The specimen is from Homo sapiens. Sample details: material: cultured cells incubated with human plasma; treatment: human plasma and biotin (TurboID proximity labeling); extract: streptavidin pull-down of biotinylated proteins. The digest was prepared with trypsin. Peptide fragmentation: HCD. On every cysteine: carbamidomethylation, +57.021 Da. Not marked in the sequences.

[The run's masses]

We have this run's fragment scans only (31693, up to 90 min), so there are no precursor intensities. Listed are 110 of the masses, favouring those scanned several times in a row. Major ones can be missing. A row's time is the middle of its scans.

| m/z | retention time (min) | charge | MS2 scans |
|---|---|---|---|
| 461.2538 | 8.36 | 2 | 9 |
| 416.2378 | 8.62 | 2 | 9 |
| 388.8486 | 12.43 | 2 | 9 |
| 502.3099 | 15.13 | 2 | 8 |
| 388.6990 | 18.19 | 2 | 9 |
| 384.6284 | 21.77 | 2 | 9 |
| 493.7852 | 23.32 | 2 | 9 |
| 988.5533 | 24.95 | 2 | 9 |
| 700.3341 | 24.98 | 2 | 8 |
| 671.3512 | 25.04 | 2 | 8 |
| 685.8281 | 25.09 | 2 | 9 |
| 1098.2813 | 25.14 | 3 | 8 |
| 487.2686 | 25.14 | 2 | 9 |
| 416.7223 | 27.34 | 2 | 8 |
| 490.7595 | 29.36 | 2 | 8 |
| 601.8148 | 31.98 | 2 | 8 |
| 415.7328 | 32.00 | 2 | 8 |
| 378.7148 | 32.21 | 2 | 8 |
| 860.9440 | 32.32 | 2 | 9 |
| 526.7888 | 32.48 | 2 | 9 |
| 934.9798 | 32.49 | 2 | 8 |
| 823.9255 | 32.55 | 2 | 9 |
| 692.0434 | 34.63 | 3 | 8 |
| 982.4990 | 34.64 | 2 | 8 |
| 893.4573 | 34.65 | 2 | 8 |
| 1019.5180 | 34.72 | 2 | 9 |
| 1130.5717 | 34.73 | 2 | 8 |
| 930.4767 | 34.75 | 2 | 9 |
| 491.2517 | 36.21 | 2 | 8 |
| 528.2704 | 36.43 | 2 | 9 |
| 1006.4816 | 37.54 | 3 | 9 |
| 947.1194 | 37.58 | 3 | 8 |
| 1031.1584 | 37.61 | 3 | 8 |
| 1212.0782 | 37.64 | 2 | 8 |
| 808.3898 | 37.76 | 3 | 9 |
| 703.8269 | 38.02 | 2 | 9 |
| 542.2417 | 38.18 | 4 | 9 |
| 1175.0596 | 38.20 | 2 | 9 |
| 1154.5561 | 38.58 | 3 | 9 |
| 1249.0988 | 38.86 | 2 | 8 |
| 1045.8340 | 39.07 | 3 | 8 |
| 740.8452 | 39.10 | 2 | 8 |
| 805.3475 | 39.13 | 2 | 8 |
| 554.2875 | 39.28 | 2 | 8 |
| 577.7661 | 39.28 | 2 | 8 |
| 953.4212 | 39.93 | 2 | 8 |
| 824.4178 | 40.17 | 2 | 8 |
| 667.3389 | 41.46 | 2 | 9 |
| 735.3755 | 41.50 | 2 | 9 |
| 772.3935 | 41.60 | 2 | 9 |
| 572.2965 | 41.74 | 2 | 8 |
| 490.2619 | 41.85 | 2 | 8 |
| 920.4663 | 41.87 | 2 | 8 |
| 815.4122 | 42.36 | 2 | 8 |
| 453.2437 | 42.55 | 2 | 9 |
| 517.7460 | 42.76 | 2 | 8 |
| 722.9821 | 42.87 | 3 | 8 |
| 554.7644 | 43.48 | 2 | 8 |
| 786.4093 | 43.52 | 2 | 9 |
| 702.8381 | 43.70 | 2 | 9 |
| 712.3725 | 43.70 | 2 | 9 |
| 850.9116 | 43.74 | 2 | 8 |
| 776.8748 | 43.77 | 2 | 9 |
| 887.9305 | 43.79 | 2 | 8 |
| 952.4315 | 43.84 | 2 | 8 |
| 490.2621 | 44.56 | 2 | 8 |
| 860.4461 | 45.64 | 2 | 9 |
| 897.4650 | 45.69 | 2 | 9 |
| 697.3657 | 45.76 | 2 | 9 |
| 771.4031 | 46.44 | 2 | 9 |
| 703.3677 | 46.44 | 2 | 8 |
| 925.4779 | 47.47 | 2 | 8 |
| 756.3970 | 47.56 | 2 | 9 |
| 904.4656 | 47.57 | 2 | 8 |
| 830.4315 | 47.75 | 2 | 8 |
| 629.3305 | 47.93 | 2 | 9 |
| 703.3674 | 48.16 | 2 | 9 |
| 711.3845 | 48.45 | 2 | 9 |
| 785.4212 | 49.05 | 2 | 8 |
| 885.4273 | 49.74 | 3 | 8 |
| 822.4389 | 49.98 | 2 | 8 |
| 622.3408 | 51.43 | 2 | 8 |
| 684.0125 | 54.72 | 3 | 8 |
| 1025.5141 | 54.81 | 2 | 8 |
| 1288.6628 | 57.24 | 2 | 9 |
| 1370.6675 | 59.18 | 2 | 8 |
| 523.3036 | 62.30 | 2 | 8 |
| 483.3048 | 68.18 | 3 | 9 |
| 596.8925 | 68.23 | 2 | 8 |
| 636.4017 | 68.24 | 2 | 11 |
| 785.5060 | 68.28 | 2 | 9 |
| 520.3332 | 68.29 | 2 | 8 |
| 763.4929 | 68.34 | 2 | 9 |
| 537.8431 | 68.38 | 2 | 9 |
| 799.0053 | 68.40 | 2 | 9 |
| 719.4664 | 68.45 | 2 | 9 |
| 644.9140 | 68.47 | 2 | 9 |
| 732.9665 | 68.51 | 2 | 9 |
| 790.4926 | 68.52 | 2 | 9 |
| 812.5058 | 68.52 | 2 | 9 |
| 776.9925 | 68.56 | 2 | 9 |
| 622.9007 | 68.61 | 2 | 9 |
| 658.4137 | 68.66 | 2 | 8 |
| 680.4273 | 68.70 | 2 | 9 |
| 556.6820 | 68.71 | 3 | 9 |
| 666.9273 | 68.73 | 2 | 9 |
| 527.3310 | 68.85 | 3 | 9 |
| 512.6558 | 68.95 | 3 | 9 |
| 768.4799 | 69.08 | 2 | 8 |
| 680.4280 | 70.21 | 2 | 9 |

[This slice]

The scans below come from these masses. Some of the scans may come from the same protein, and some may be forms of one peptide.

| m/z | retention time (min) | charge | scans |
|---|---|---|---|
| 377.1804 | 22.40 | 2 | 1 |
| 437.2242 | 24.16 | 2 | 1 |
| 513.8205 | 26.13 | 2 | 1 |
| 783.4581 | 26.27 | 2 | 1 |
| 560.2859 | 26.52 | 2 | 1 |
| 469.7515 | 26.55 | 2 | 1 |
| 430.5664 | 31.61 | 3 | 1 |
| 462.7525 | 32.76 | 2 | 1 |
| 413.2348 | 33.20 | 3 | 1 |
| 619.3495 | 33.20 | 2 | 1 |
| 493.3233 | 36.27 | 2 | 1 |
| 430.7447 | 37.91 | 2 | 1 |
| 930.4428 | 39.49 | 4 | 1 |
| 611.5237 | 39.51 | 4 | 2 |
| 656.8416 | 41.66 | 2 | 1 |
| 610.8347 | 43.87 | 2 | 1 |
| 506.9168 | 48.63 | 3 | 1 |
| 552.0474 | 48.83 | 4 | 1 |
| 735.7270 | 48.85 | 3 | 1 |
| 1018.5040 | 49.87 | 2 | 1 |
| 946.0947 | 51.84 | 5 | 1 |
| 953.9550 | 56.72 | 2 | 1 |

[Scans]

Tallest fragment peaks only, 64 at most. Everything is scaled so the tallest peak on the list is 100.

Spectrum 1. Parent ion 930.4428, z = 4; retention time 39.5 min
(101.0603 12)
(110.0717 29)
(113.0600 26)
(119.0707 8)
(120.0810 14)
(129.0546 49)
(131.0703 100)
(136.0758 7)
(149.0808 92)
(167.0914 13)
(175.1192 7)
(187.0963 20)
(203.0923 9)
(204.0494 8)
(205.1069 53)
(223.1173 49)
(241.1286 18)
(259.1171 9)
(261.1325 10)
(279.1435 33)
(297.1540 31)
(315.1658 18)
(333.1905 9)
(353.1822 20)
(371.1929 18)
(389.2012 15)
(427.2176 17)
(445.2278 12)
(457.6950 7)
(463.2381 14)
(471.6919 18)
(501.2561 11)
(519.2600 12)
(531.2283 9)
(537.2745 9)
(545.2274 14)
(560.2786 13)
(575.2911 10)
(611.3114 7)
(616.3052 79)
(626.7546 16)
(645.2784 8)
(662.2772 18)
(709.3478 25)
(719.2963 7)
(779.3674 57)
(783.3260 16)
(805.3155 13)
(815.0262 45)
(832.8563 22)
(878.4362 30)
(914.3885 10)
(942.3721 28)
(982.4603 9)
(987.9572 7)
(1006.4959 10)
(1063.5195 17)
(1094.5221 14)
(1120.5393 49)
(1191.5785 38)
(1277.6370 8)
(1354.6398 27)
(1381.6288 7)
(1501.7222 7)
Explained peaks: 645.2784 (b5); 805.3155 (b6); 942.3721 (b7); 471.6919 (b7²⁺); 545.2274 (b8²⁺); 626.7546 (b9²⁺); 662.2772 (b10²⁺); 719.2963 (b12²⁺); 783.3260 (b13²⁺); 832.8563 (b14²⁺); 914.3885 (b15²⁺); 241.1286 (b2-NH3); 110.0717 (H immonium); 120.0810 (F immonium); 136.0758 (Y immonium)
ID: TREEECHFYAGGQVYPGEASRVSVADHSLHLSK at M+2
Reliability: fairly confident, 90%
Protein: Peroxiredoxin-4 (PRDX4, Q13162)

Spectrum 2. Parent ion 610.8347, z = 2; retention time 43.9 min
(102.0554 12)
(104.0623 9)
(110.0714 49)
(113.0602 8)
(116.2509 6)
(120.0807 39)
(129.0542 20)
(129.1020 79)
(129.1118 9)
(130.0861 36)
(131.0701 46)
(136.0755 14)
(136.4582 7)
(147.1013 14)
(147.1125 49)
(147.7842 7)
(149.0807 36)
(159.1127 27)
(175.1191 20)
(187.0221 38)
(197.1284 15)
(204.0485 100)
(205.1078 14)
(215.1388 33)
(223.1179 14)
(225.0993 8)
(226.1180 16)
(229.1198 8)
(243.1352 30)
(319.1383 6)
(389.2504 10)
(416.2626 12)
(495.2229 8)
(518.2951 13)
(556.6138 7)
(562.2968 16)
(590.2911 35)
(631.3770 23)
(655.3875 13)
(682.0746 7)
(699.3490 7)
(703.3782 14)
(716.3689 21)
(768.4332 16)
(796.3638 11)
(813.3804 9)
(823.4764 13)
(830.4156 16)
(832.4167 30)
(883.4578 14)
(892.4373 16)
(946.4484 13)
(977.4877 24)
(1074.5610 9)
Explained peaks: 147.1125 (y1); 389.2504 (y3); 518.2951 (y4); 631.3770 (y5); 768.4332 (y6); 883.4578 (y7); 590.2911 (b5); 703.3782 (b6); 832.4167 (b7); 946.4484 (b8); 1074.5610 (b9); 129.1020 (y1-H2O); 130.0861 (y1-NH3); 197.1284 (a2); 562.2968 (a5); 102.0554 (E immonium); 110.0714 (H immonium)
ID: [-17.0265]-QLLDHLENKK
Reliability: confident, 99%
Protein: UDP-glucose:glycoprotein glucosyltransferase 2 (UGGT2, Q9NYU1)

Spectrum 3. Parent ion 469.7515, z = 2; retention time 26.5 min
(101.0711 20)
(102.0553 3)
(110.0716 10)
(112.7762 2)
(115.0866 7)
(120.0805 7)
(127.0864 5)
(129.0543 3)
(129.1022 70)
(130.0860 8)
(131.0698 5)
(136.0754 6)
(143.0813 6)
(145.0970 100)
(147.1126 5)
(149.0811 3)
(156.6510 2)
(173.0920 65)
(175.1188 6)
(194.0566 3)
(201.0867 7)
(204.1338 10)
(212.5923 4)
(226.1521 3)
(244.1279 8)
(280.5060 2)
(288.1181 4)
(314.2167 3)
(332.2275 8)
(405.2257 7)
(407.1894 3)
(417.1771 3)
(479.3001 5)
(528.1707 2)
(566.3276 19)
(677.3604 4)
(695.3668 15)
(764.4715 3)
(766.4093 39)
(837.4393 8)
Explained peaks: 147.1126 (y1); 204.1338 (y2); 332.2275 (y3); 479.3001 (y4); 566.3276 (y5); 695.3668 (y6); 766.4093 (y7); 837.4393 (y8); 173.0920 (b2); 244.1279 (b3); 129.1022 (y1-H2O); 130.0860 (y1-NH3); 314.2167 (y3-H2O); 677.3604 (y6-H2O); 145.0970 (a2); 115.0866 (int. AA-CO); 143.0813 (int. AA); 201.0867 (int. AE); 288.1181 (int. AES); 102.0553 (E immonium); 120.0805 (F immonium)
ID: TAAESFKGK
Reliability: confident, 99%
Protein: Protein disulfide-isomerase (P4HB, P07237)

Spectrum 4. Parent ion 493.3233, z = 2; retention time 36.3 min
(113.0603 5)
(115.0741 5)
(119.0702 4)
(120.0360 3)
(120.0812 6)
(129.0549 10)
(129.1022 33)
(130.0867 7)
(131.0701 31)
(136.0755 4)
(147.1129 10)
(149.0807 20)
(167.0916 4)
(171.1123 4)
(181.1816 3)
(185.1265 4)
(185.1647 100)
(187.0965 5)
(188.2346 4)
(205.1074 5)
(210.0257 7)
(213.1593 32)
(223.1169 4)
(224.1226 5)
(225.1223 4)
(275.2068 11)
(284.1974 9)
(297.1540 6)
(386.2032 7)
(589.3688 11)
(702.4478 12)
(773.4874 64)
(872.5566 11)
Explained peaks: 147.1129 (y1); 275.2068 (y2); 589.3688 (y5); 702.4478 (y6); 773.4874 (y7); 872.5566 (y8); 213.1593 (b2); 284.1974 (b3); 129.1022 (y1-H2O); 130.0867 (y1-NH3); 185.1647 (a2); 171.1123 (int. VA); 185.1265 (int. AL); 386.2032 (int. ALNS)
ID: LVALNSLKK
Reliability: confident, 99%
Protein: Volume-regulated anion channel subunit LRRC8E (LRRC8E, Q6NSJ5)

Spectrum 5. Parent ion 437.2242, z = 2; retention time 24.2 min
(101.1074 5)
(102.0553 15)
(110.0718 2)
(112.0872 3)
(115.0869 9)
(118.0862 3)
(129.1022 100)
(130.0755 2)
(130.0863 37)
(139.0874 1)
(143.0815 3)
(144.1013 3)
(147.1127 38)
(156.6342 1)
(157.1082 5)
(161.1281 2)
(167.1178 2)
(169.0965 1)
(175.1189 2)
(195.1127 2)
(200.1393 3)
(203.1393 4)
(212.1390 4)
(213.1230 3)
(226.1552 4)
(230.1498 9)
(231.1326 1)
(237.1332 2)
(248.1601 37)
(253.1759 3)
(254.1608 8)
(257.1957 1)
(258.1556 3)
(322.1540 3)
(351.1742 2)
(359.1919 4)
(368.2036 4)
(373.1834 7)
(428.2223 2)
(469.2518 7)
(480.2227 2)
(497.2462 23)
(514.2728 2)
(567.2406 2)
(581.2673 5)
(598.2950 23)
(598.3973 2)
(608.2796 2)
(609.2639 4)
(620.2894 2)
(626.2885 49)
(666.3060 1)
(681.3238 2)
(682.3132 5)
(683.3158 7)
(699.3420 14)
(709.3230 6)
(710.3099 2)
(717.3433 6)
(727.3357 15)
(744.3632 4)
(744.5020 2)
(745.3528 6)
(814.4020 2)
Explained peaks: 147.1127 (y1); 248.1601 (y2); 620.2894 (y5); 717.3433 (y6); 254.1608 (b2); 368.2036 (b3); 497.2462 (b4); 626.2885 (b5); 727.3357 (b6); 129.1022 (y1-H2O); 130.0863 (y1-NH3); 230.1498 (y2-H2O); 231.1326 (y2-NH3); 359.1919 (y3-H2O); 237.1332 (b2-NH3); 351.1742 (b3-NH3); 480.2227 (b4-NH3); 608.2796 (b5-H2O); 609.2639 (b5-NH3); 709.3230 (b6-H2O); 710.3099 (b6-NH3); 469.2518 (a4); 598.2950 (a5); 699.3420 (a6); 428.2223 (precursor-H2O²⁺); 101.1074 (K immonium); 102.0553 (E immonium); 112.0872 (R-NH3 immonium)
ID: RPNEETK
Reliability: confident, 99%
Protein: E3 ubiquitin-protein ligase RBBP6 (RBBP6, Q7Z6E9)

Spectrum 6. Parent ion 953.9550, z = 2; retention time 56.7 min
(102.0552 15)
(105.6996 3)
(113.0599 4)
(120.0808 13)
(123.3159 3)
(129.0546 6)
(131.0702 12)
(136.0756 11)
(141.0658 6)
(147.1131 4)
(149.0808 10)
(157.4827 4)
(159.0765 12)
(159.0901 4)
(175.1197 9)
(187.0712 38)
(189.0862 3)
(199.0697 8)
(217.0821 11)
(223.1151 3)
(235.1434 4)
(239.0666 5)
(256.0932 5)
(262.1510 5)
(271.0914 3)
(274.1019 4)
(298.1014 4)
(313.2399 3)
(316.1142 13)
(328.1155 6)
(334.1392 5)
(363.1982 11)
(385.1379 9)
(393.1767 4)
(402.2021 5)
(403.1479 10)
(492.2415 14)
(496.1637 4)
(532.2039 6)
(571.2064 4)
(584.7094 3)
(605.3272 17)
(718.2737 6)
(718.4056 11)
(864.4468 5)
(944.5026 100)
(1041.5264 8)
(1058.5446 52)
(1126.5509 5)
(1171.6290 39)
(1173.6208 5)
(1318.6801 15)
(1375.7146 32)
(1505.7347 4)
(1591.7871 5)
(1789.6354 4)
Explained peaks: 175.1197 (y1); 262.1510 (y2); 363.1982 (y3); 492.2415 (y4); 605.3272 (y5); 718.4056 (y6); 944.5026 (y8); 1058.5446 (y9); 1171.6290 (y10); 1375.7146 (y12); 1591.7871 (y14); 187.0712 (b2); 316.1142 (b3); 403.1479 (b4); 1041.5264 (y9-NH3); 298.1014 (b3-H2O); 385.1379 (b4-H2O); 571.2064 (b6-H2O); 718.2737 (b7-H2O); 159.0765 (a2); 189.0862 (int. TS); 199.0697 (int. ES-H2O); 217.0821 (int. ES); 256.0932 (int. SEG-H2O); 274.1019 (int. SEG); 334.1392 (int. EGF); 102.0552 (E immonium); 120.0808 (F immonium)
ID: GEESEGFLNPELLETSR
Reliability: confident, 99%
Protein: E3 ubiquitin-protein ligase RBBP6 (RBBP6, Q7Z6E9)

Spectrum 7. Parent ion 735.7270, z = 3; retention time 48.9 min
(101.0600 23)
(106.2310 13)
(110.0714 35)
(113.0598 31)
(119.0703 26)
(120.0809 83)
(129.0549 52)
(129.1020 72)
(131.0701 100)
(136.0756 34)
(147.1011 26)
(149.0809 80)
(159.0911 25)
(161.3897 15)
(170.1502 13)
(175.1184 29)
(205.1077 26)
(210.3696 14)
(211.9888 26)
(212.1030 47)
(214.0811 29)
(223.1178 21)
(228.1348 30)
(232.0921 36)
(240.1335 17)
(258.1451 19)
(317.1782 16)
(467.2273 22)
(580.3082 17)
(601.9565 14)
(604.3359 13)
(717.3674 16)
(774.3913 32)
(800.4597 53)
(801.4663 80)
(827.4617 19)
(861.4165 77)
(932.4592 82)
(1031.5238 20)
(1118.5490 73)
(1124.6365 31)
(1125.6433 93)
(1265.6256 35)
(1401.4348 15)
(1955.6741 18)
Explained peaks: 175.1184 (y1); 467.2273 (y3); 580.3082 (y4); 717.3674 (y5); 774.3913 (y6); 861.4165 (y7); 932.4592 (y8); 1031.5238 (y9); 1118.5490 (y10); 1265.6256 (y11); 258.1451 (b2); 827.4617 (b7); 240.1335 (b2-H2O); 110.0714 (H immonium); 120.0809 (F immonium); 136.0756 (Y immonium)
ID: KEKDVLNIFSVASGHLYER
Reliability: confident, 99%
Protein: UDP-glucose:glycoprotein glucosyltransferase 2 (UGGT2, Q9NYU1)

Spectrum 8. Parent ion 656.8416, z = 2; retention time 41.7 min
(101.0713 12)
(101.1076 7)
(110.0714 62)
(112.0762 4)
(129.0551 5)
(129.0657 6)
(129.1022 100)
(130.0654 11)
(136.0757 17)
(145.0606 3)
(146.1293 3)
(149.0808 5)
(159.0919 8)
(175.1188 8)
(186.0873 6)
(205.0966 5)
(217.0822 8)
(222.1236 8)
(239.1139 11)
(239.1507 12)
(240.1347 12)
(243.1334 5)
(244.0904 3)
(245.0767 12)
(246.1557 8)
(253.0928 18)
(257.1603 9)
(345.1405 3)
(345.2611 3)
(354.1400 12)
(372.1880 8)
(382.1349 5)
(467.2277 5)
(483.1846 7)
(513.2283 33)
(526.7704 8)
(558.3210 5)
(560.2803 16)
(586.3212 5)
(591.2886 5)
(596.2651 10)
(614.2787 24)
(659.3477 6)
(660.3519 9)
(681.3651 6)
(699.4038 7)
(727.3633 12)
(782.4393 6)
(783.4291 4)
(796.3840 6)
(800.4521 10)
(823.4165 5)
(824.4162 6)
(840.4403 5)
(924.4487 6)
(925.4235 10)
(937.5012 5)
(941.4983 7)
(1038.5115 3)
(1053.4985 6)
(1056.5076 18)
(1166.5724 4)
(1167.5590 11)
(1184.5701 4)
Explained peaks: 513.2283 (y4); 614.2787 (y5); 727.3633 (y6); 840.4403 (y7); 941.4983 (y8); 1056.5076 (y9); 1184.5701 (y10); 257.1603 (b2); 372.1880 (b3); 586.3212 (b5); 699.4038 (b6); 800.4521 (b7); 937.5012 (b8); 526.7704 (b9²⁺); 591.2886 (b10²⁺); 243.1334 (y2-H2O); 596.2651 (y5-H2O); 1038.5115 (y9-H2O); 1166.5724 (y10-H2O); 1167.5590 (y10-NH3); 239.1507 (b2-H2O); 240.1347 (b2-NH3); 782.4393 (b7-H2O); 783.4291 (b7-NH3); 101.1076 (a1); 558.3210 (a5); 217.0822 (int. DT); 239.1139 (int. TH); 244.0904 (int. QD); 245.0767 (int. DE); 253.0928 (int. HD); 345.1405 (int. QDT); 354.1400 (int. THD); 382.1349 (int. HDE); 467.2277 (int. LTHD); 483.1846 (int. THDE); 101.0713 (Q immonium); 110.0714 (H immonium)
ID: KQDTILTHDEL
Reliability: confident, 99%
Protein: UDP-glucose:glycoprotein glucosyltransferase 2 (UGGT2, Q9NYU1)

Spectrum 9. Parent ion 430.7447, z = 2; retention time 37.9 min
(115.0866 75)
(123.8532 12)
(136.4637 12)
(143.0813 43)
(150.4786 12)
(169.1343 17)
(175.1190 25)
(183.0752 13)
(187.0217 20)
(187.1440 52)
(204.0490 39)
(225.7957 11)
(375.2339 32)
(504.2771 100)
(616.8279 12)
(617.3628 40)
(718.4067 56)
Explained peaks: 175.1190 (y1); 375.2339 (y3); 504.2771 (y4); 617.3628 (y5); 718.4067 (y6); 143.0813 (b2); 115.0866 (a2)
ID: AATLESLR
Reliability: confident, 99%
Protein: Volume-regulated anion channel subunit LRRC8E (LRRC8E, Q6NSJ5)

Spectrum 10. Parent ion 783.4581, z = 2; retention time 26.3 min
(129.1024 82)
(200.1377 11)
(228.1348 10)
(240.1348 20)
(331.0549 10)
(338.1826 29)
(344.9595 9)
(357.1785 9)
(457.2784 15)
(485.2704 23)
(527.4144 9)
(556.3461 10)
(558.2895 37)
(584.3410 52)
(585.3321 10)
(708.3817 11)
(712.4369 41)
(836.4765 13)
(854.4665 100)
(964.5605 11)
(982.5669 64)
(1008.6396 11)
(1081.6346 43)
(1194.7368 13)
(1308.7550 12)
Explained peaks: 558.2895 (y5); 854.4665 (y8); 982.5669 (y9); 1081.6346 (y10); 1194.7368 (y11); 1308.7550 (y12); 485.2704 (b4); 584.3410 (b5); 712.4369 (b6); 129.1024 (y1-H2O); 836.4765 (y8-H2O); 964.5605 (y9-H2O); 240.1348 (b2-H2O); 457.2784 (a4); 556.3461 (a5); 200.1377 (int. AK); 228.1348 (int. NI); 357.1785 (int. ENI)
ID: KENIVKPAKGPQEK
Reliability: fairly confident, 90%
Protein: E3 ubiquitin-protein ligase RBBP6 (RBBP6, Q7Z6E9)

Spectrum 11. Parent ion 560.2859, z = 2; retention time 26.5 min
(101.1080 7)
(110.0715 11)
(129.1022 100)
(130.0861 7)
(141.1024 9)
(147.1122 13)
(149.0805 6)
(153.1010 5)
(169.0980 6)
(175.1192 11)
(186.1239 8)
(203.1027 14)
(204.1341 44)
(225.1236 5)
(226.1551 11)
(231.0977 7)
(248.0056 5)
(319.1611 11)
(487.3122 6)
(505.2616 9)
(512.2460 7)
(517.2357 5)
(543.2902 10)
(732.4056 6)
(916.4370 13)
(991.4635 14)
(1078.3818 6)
Explained peaks: 147.1122 (y1); 204.1341 (y2); 319.1611 (y3); 505.2616 (y5); 991.4635 (y10); 186.1239 (b2); 916.4370 (b9); 129.1022 (y1-H2O); 130.0861 (y1-NH3); 169.0980 (b2-NH3); 101.1080 (a1)
ID: KGENSVSVDGK
Reliability: confident, 99%
Protein: AP-3 complex subunit delta-1 (AP3D1, O14617)

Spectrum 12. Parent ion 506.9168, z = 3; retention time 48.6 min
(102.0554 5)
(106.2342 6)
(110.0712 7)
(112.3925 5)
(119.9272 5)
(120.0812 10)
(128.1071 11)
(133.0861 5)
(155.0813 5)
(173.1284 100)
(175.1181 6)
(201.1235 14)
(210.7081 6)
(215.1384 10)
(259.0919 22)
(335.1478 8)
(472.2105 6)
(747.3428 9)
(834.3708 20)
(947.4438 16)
Explained peaks: 175.1181 (y1); 335.1478 (y2); 472.2105 (y3); 747.3428 (y5); 834.3708 (y6); 947.4438 (y7); 201.1235 (b2); 173.1284 (a2); 259.0919 (int. EE); 102.0554 (E immonium); 110.0712 (H immonium); 120.0812 (F immonium)
ID: SIEEILSFQHCR
Reliability: confident, 99%
Protein: Volume-regulated anion channel subunit LRRC8E (LRRC8E, Q6NSJ5)

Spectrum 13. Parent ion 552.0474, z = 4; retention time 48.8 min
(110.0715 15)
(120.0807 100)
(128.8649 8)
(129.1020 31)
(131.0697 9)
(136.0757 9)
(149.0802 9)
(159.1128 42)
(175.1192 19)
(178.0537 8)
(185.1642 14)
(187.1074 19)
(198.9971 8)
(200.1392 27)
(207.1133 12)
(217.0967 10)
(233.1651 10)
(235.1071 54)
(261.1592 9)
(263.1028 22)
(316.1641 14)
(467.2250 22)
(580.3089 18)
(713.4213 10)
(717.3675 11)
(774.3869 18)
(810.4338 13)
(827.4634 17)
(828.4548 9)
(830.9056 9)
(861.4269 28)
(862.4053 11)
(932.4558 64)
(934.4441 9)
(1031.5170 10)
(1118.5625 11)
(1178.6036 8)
Same neutral mass as scan 7, at another charge and at about the same time. Shared peaks include scan 7's y3, y4, y5, y6, y7, y8, y9 and y10.
Explained peaks: 175.1192 (y1); 467.2250 (y3); 580.3089 (y4); 717.3675 (y5); 774.3869 (y6); 861.4269 (y7); 932.4558 (y8); 1031.5170 (y9); 1118.5625 (y10); 713.4213 (b6); 827.4634 (b7); 810.4338 (b7-NH3); 159.1128 (int. SV-CO); 187.1074 (int. SV); 207.1133 (int. FS-CO); 217.0967 (int. FS-H2O); 233.1651 (int. IF-CO); 235.1071 (int. FS); 261.1592 (int. IF); 110.0715 (H immonium); 120.0807 (F immonium); 136.0757 (Y immonium)
ID: KEKDVLNIFSVASGHLYER
Reliability: confident, 99%
Protein: UDP-glucose:glycoprotein glucosyltransferase 2 (UGGT2, Q9NYU1)

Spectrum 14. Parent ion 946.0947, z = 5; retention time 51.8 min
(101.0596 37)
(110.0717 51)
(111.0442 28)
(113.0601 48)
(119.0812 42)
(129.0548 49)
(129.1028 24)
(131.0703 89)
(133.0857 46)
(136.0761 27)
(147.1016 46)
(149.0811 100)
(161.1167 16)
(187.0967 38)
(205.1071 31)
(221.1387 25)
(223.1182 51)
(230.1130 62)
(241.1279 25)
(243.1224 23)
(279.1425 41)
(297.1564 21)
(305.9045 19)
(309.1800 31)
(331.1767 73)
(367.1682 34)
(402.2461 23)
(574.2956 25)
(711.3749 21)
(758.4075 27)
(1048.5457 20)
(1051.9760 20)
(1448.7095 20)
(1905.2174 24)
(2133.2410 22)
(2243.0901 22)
Explained peaks: -
ID: unassigned

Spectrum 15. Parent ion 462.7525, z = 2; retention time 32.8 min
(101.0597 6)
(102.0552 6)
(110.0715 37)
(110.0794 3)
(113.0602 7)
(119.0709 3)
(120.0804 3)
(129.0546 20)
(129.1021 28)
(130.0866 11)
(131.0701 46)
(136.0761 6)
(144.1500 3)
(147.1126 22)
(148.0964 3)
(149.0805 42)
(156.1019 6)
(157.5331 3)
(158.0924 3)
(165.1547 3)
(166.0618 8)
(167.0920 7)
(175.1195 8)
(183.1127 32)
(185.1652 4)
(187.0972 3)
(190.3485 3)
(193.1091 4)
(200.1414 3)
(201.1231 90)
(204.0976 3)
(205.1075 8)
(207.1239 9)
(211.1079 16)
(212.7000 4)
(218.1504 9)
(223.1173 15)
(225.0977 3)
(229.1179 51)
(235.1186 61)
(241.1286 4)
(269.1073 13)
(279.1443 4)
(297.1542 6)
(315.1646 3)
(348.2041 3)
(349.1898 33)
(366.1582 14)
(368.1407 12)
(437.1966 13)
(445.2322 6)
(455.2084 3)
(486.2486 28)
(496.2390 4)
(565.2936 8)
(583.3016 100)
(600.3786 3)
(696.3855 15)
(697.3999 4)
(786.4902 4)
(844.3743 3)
Explained peaks: 147.1126 (y1); 218.1504 (y2); 349.1898 (y3); 486.2486 (y4); 583.3016 (y5); 696.3855 (y6); 229.1179 (b2); 129.1021 (y1-H2O); 130.0866 (y1-NH3); 211.1079 (b2-H2O); 102.0552 (a1); 201.1231 (a2); 207.1239 (int. PH-CO); 235.1186 (int. PH); 269.1073 (int. HM); 348.2041 (int. IPH); 366.1582 (int. PHM); 437.1966 (int. PHMA); 110.0715 (H immonium)
ID: EVIPHMAK
Reliability: confident, 99%
Protein: UDP-glucose:glycoprotein glucosyltransferase 2 (UGGT2, Q9NYU1)

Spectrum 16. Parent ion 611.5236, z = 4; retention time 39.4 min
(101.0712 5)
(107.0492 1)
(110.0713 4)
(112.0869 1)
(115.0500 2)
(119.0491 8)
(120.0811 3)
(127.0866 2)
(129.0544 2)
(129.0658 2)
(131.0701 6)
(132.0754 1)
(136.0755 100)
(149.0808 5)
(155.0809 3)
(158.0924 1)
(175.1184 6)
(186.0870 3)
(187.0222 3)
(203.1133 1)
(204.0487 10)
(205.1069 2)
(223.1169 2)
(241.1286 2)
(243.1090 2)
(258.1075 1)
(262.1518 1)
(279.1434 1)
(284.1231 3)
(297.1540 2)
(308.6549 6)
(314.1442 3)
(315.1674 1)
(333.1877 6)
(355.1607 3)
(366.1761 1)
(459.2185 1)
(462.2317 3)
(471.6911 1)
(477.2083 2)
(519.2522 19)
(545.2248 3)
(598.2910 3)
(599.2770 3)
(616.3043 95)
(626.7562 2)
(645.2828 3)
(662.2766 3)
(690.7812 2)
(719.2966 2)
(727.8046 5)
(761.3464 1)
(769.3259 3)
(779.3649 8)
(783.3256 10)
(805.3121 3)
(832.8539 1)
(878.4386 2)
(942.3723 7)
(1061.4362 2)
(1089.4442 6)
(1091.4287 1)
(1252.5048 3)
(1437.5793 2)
Explained peaks: 175.1184 (y1); 262.1518 (y2); 333.1877 (y3); 462.2317 (y4); 519.2522 (y5); 616.3043 (y6); 308.6549 (y6²⁺); 779.3649 (y7); 878.4386 (y8); 645.2828 (b5); 805.3121 (b6); 942.3723 (b7); 471.6911 (b7²⁺); 1089.4442 (b8); 545.2248 (b8²⁺); 1252.5048 (b9); 626.7562 (b9²⁺); 662.2766 (b10²⁺); 690.7812 (b11²⁺); 1437.5793 (b12); 719.2966 (b12²⁺); 783.3256 (b13²⁺); 832.8539 (b14²⁺); 158.0924 (y1-NH3); 598.2910 (y6-H2O); 599.2770 (y6-NH3); 761.3464 (y7-H2O); 241.1286 (b2-NH3); 314.1442 (b5-H2O²⁺); 115.0500 (int. GG); 127.0866 (int. PG-CO); 129.0658 (int. AG); 155.0809 (int. PG); 186.0870 (int. GQ); 243.1090 (int. GGQ); 258.1075 (int. GEA); 284.1231 (int. PGE); 355.1607 (int. PGEA); 101.0712 (Q immonium); 110.0713 (H immonium); 112.0869 (R-NH3 immonium); 120.0811 (F immonium); 136.0755 (Y immonium)
ID: TREEECHFYAGGQVYPGEASR
Reliability: confident, 99%
Protein: Peroxiredoxin-4 (PRDX4, Q13162)

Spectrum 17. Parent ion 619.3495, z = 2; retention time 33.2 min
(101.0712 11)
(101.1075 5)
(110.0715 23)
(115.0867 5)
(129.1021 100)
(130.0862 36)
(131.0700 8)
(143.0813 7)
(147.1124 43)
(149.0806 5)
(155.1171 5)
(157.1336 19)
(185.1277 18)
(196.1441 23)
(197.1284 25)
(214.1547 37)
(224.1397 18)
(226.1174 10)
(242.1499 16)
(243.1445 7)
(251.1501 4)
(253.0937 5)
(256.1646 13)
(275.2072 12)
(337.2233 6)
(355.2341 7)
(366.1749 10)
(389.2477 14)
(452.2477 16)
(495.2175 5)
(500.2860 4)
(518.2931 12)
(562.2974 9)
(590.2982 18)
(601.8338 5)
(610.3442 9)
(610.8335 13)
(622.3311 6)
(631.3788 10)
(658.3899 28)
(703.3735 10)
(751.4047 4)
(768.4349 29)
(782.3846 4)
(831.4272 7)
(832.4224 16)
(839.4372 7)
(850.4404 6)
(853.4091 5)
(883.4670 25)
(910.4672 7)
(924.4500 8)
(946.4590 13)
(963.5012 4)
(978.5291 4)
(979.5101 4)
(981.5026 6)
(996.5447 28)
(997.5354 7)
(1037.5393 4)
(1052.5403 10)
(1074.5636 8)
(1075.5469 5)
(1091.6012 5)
Against scan 2, this peptide measures about 17.03 Da heavier. Shared peaks include scan 2's y1, y3, y4, y5, y6 and y7. Moved by the same mass: that scan's b9 to 1091.6012.
Explained peaks: 147.1124 (y1); 275.2072 (y2); 389.2477 (y3); 518.2931 (y4); 631.3788 (y5); 768.4349 (y6); 883.4670 (y7); 996.5447 (y8); 242.1499 (b2); 355.2341 (b3); 963.5012 (b8); 1091.6012 (b9); 129.1021 (y1-H2O); 130.0862 (y1-NH3); 500.2860 (y4-H2O); 751.4047 (y6-NH3); 978.5291 (y8-H2O); 979.5101 (y8-NH3); 224.1397 (b2-H2O); 337.2233 (b3-H2O); 452.2477 (b4-H2O); 590.2982 (b5-NH3); 703.3735 (b6-NH3); 831.4272 (b7-H2O); 832.4224 (b7-NH3); 946.4590 (b8-NH3); 1074.5636 (b9-NH3); 101.0712 (a1); 214.1547 (a2); 610.3442 (precursor-H2O²⁺); 610.8335 (precursor-NH3²⁺); 243.1445 (int. NK); 251.1501 (int. HL); 253.0937 (int. DH); 366.1749 (int. LDH); 495.2175 (int. DHLE); 101.1075 (K immonium); 110.0715 (H immonium)
ID: QLLDHLENKK
Reliability: confident, 99%
Protein: UDP-glucose:glycoprotein glucosyltransferase 2 (UGGT2, Q9NYU1)

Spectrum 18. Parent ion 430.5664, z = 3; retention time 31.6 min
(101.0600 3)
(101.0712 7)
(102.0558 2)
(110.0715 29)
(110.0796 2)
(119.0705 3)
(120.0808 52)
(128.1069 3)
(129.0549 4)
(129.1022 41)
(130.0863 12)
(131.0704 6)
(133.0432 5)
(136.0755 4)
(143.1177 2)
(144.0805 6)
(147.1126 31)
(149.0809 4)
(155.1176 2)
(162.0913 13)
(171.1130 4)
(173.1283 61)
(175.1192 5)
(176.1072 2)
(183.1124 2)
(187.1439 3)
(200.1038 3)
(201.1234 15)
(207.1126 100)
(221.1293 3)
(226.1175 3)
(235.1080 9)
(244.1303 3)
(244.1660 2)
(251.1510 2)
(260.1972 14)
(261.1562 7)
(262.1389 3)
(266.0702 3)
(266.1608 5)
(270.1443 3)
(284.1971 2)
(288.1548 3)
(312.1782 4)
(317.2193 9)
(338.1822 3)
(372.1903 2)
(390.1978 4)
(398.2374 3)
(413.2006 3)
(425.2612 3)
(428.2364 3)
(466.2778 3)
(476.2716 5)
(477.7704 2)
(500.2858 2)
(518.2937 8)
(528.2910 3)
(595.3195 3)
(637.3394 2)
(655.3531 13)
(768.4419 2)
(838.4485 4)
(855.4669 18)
Explained peaks: 147.1126 (y1); 261.1562 (y2); 390.1978 (y3); 518.2937 (y4); 655.3531 (y5); 768.4419 (y6); 855.4669 (y7); 428.2364 (y7²⁺); 477.7704 (y8²⁺); 528.2910 (y9²⁺); 235.1080 (b2); 129.1022 (y1-H2O); 130.0863 (y1-NH3); 244.1303 (y2-NH3); 372.1903 (y3-H2O); 500.2858 (y4-H2O); 637.3394 (y5-H2O); 838.4485 (y7-NH3); 207.1126 (a2); 173.1283 (int. TV-CO); 183.1124 (int. TV-H2O); 201.1234 (int. TV); 251.1510 (int. LH); 266.1608 (int. HK); 270.1443 (int. TVS-H2O); 288.1548 (int. TVS); 338.1822 (int. SLH); 466.2778 (int. SLHK); 102.0558 (E immonium); 110.0715 (H immonium); 120.0808 (F immonium)
ID: SFTVSLHKENK
Reliability: confident, 99%
Protein: UDP-glucose:glycoprotein glucosyltransferase 2 (UGGT2, Q9NYU1)

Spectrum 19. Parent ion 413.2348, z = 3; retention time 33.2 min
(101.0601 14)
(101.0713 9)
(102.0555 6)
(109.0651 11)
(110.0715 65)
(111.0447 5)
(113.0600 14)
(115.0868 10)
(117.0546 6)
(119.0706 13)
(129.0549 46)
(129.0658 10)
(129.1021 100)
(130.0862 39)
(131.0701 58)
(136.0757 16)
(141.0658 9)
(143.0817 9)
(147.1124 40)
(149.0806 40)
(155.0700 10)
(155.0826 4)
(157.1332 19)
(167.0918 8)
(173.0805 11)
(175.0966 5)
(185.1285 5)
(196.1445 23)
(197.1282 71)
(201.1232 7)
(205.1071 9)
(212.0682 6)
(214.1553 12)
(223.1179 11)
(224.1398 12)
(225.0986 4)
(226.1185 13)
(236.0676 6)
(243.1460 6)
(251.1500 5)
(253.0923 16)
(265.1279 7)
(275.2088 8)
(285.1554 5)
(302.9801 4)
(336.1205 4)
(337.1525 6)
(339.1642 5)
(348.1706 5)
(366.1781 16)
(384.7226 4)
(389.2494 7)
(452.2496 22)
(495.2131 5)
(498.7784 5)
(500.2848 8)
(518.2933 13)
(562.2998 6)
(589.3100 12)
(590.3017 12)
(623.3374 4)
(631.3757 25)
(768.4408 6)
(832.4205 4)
Same neutral mass as scan 17, in a different charge state and at about the same time. Recurring here: scan 17's y1, y2, y3, y4, y5 and y6.
Explained peaks: 147.1124 (y1); 275.2088 (y2); 389.2494 (y3); 518.2933 (y4); 631.3757 (y5); 768.4408 (y6); 384.7226 (y6²⁺); 498.7784 (y8²⁺); 129.1021 (y1-H2O); 130.0862 (y1-NH3); 500.2848 (y4-H2O); 224.1398 (b2-H2O); 452.2496 (b4-H2O); 589.3100 (b5-H2O); 590.3017 (b5-NH3); 832.4205 (b7-NH3); 101.0713 (a1); 214.1553 (a2); 366.1781 (int. LDH); 102.0555 (E immonium); 110.0715 (H immonium)
ID: QLLDHLENKK
Reliability: confident, 99%
Protein: UDP-glucose:glycoprotein glucosyltransferase 2 (UGGT2, Q9NYU1)

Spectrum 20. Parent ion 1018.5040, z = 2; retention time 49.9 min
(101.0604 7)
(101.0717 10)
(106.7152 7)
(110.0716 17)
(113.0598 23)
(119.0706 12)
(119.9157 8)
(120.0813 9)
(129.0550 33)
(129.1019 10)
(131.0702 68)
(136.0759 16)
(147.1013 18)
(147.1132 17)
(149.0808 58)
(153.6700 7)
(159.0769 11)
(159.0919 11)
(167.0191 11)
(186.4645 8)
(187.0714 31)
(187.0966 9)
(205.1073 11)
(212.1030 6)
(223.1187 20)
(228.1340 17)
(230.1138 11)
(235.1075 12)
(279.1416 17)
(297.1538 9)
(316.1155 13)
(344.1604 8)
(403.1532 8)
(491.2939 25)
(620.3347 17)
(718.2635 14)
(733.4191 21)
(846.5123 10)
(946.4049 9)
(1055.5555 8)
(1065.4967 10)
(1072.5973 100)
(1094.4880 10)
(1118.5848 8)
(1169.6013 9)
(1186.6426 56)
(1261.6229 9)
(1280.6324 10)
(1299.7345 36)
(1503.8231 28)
Explained peaks: 147.1132 (y1); 491.2939 (y4); 620.3347 (y5); 733.4191 (y6); 846.5123 (y7); 1072.5973 (y9); 1186.6426 (y10); 1299.7345 (y11); 1503.8231 (y13); 187.0714 (b2); 316.1155 (b3); 403.1532 (b4); 129.1019 (y1-H2O); 1055.5555 (y9-NH3); 1169.6013 (y10-NH3); 718.2635 (b7-H2O); 159.0769 (a2); 212.1030 (int. NP); 228.1340 (int. LN); 120.0813 (F immonium)
ID: GEESEGFLNPELLETSRK at M+1
Reliability: confident, 99%
Protein: E3 ubiquitin-protein ligase RBBP6 (RBBP6, Q7Z6E9)

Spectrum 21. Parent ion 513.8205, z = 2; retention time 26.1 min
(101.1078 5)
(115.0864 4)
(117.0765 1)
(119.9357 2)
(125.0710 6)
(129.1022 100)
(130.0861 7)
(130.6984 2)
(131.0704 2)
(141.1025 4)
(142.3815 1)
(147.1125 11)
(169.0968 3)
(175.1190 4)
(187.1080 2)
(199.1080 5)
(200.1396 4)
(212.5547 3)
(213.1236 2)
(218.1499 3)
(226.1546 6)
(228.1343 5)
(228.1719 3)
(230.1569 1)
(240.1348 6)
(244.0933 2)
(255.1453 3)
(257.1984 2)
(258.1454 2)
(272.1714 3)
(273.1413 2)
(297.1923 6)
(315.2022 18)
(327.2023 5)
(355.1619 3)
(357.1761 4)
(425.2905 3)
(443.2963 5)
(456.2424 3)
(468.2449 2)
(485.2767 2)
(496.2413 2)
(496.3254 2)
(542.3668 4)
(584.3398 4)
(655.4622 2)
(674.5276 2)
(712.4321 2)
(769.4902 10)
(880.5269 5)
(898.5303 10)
Compared with scan 10, this peptide measures about 539.28 Da lighter. Recurring here: that scan's b4, b5 and b6. Shifted by that mass: that scan's y9 to 443.2963 (y4 here), y10 to 542.3668 (y5 here), y12 to 769.4902 (y7 here).
Explained peaks: 147.1125 (y1); 218.1499 (y2); 315.2022 (y3); 443.2963 (y4); 542.3668 (y5); 769.4902 (y7); 898.5303 (y8); 258.1454 (b2); 485.2767 (b4); 584.3398 (b5); 712.4321 (b6); 880.5269 (b8); 129.1022 (y1-H2O); 130.0861 (y1-NH3); 200.1396 (y2-H2O); 297.1923 (y3-H2O); 240.1348 (b2-H2O); 355.1619 (b3-NH3); 468.2449 (b4-NH3); 101.1078 (a1); 327.2023 (int. NIV); 357.1761 (int. ENI); 456.2424 (int. ENIV)
ID: KENIVKPAK
Reliability: confident, 99%
Protein: E3 ubiquitin-protein ligase RBBP6 (RBBP6, Q7Z6E9)

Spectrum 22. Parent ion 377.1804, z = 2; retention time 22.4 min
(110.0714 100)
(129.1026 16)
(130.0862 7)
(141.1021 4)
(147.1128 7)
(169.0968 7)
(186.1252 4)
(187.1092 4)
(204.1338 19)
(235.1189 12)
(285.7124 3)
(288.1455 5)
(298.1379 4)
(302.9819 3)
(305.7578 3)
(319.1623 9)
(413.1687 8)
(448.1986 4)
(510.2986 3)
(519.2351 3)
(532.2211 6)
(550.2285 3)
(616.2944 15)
Explained peaks: 147.1128 (y1); 519.2351 (y5); 616.2944 (y6); 235.1189 (b2); 129.1026 (y1-H2O); 130.0862 (y1-NH3); 110.0714 (H immonium)
ID: HPGDAEK
Reliability: leaning, 65%
Lower-ranked matches: HPDADAK (doubtful, 25%)
The evidence is split between these peptides.
Protein: Dedicator of cytokinesis protein 3 (DOCK3, Q8IZD9), if the peptide is right

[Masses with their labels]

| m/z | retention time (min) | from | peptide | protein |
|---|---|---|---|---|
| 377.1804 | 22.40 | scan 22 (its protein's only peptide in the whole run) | HPGDAEK (uncertain) | DOCK3, if the peptide is right (rests on one peptide) |
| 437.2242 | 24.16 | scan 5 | RPNEETK | RBBP6 |
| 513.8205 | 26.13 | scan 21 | KENIVKPAK | RBBP6 |
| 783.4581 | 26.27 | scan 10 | KENIVKPAKGPQEK | RBBP6 |
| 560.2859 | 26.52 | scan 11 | KGENSVSVDGK | AP3D1 |
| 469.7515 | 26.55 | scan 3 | TAAESFKGK | P4HB |
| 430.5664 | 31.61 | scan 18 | SFTVSLHKENK | UGGT2 |
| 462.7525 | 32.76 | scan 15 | EVIPHMAK | UGGT2 |
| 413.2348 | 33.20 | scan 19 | QLLDHLENKK | UGGT2 |
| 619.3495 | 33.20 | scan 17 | QLLDHLENKK | UGGT2 |
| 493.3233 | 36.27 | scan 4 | LVALNSLKK | LRRC8E |
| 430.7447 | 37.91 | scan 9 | AATLESLR | LRRC8E |
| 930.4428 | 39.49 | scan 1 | TREEECHFYAGGQVYPGEASRVSVADHSLHLSK at M+2 | PRDX4 |
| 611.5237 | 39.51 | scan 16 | TREEECHFYAGGQVYPGEASR | PRDX4 |
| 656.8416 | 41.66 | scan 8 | KQDTILTHDEL | UGGT2 |
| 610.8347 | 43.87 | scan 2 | [-17.0265]-QLLDHLENKK | UGGT2 |
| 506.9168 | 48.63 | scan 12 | SIEEILSFQHCR | LRRC8E |
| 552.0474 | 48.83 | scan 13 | KEKDVLNIFSVASGHLYER | UGGT2 |
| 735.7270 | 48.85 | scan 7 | KEKDVLNIFSVASGHLYER | UGGT2 |
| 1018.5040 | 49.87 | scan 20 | GEESEGFLNPELLETSRK at M+1 | RBBP6 |
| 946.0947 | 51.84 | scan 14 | unknown | - |
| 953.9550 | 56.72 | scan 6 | GEESEGFLNPELLETSR | RBBP6 |

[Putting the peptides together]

- Scans 1 and 16: 2 peptides of Peroxiredoxin-4 (PRDX4, Q13162). These scans cover residues 46-78 of its 271 residues.
- Scans 2, 7, 8, 13, 15, 17, 18 and 19: 5 peptides of UDP-glucose:glycoprotein glucosyltransferase 2 (UGGT2, Q9NYU1). These scans cover residues 1215-1244, 1276-1283 and 1497-1516 of its 1516 residues.
- Scans 4, 9 and 12: 3 peptides of Volume-regulated anion channel subunit LRRC8E (LRRC8E, Q6NSJ5). These scans cover residues 525-532, 572-580 and 619-630 of its 796 residues.
- Scans 5, 6, 10, 20 and 21: 5 peptides of E3 ubiquitin-protein ligase RBBP6 (RBBP6, Q7Z6E9). These scans cover residues 942-959, 1031-1044 and 1553-1559 of its 1792 residues.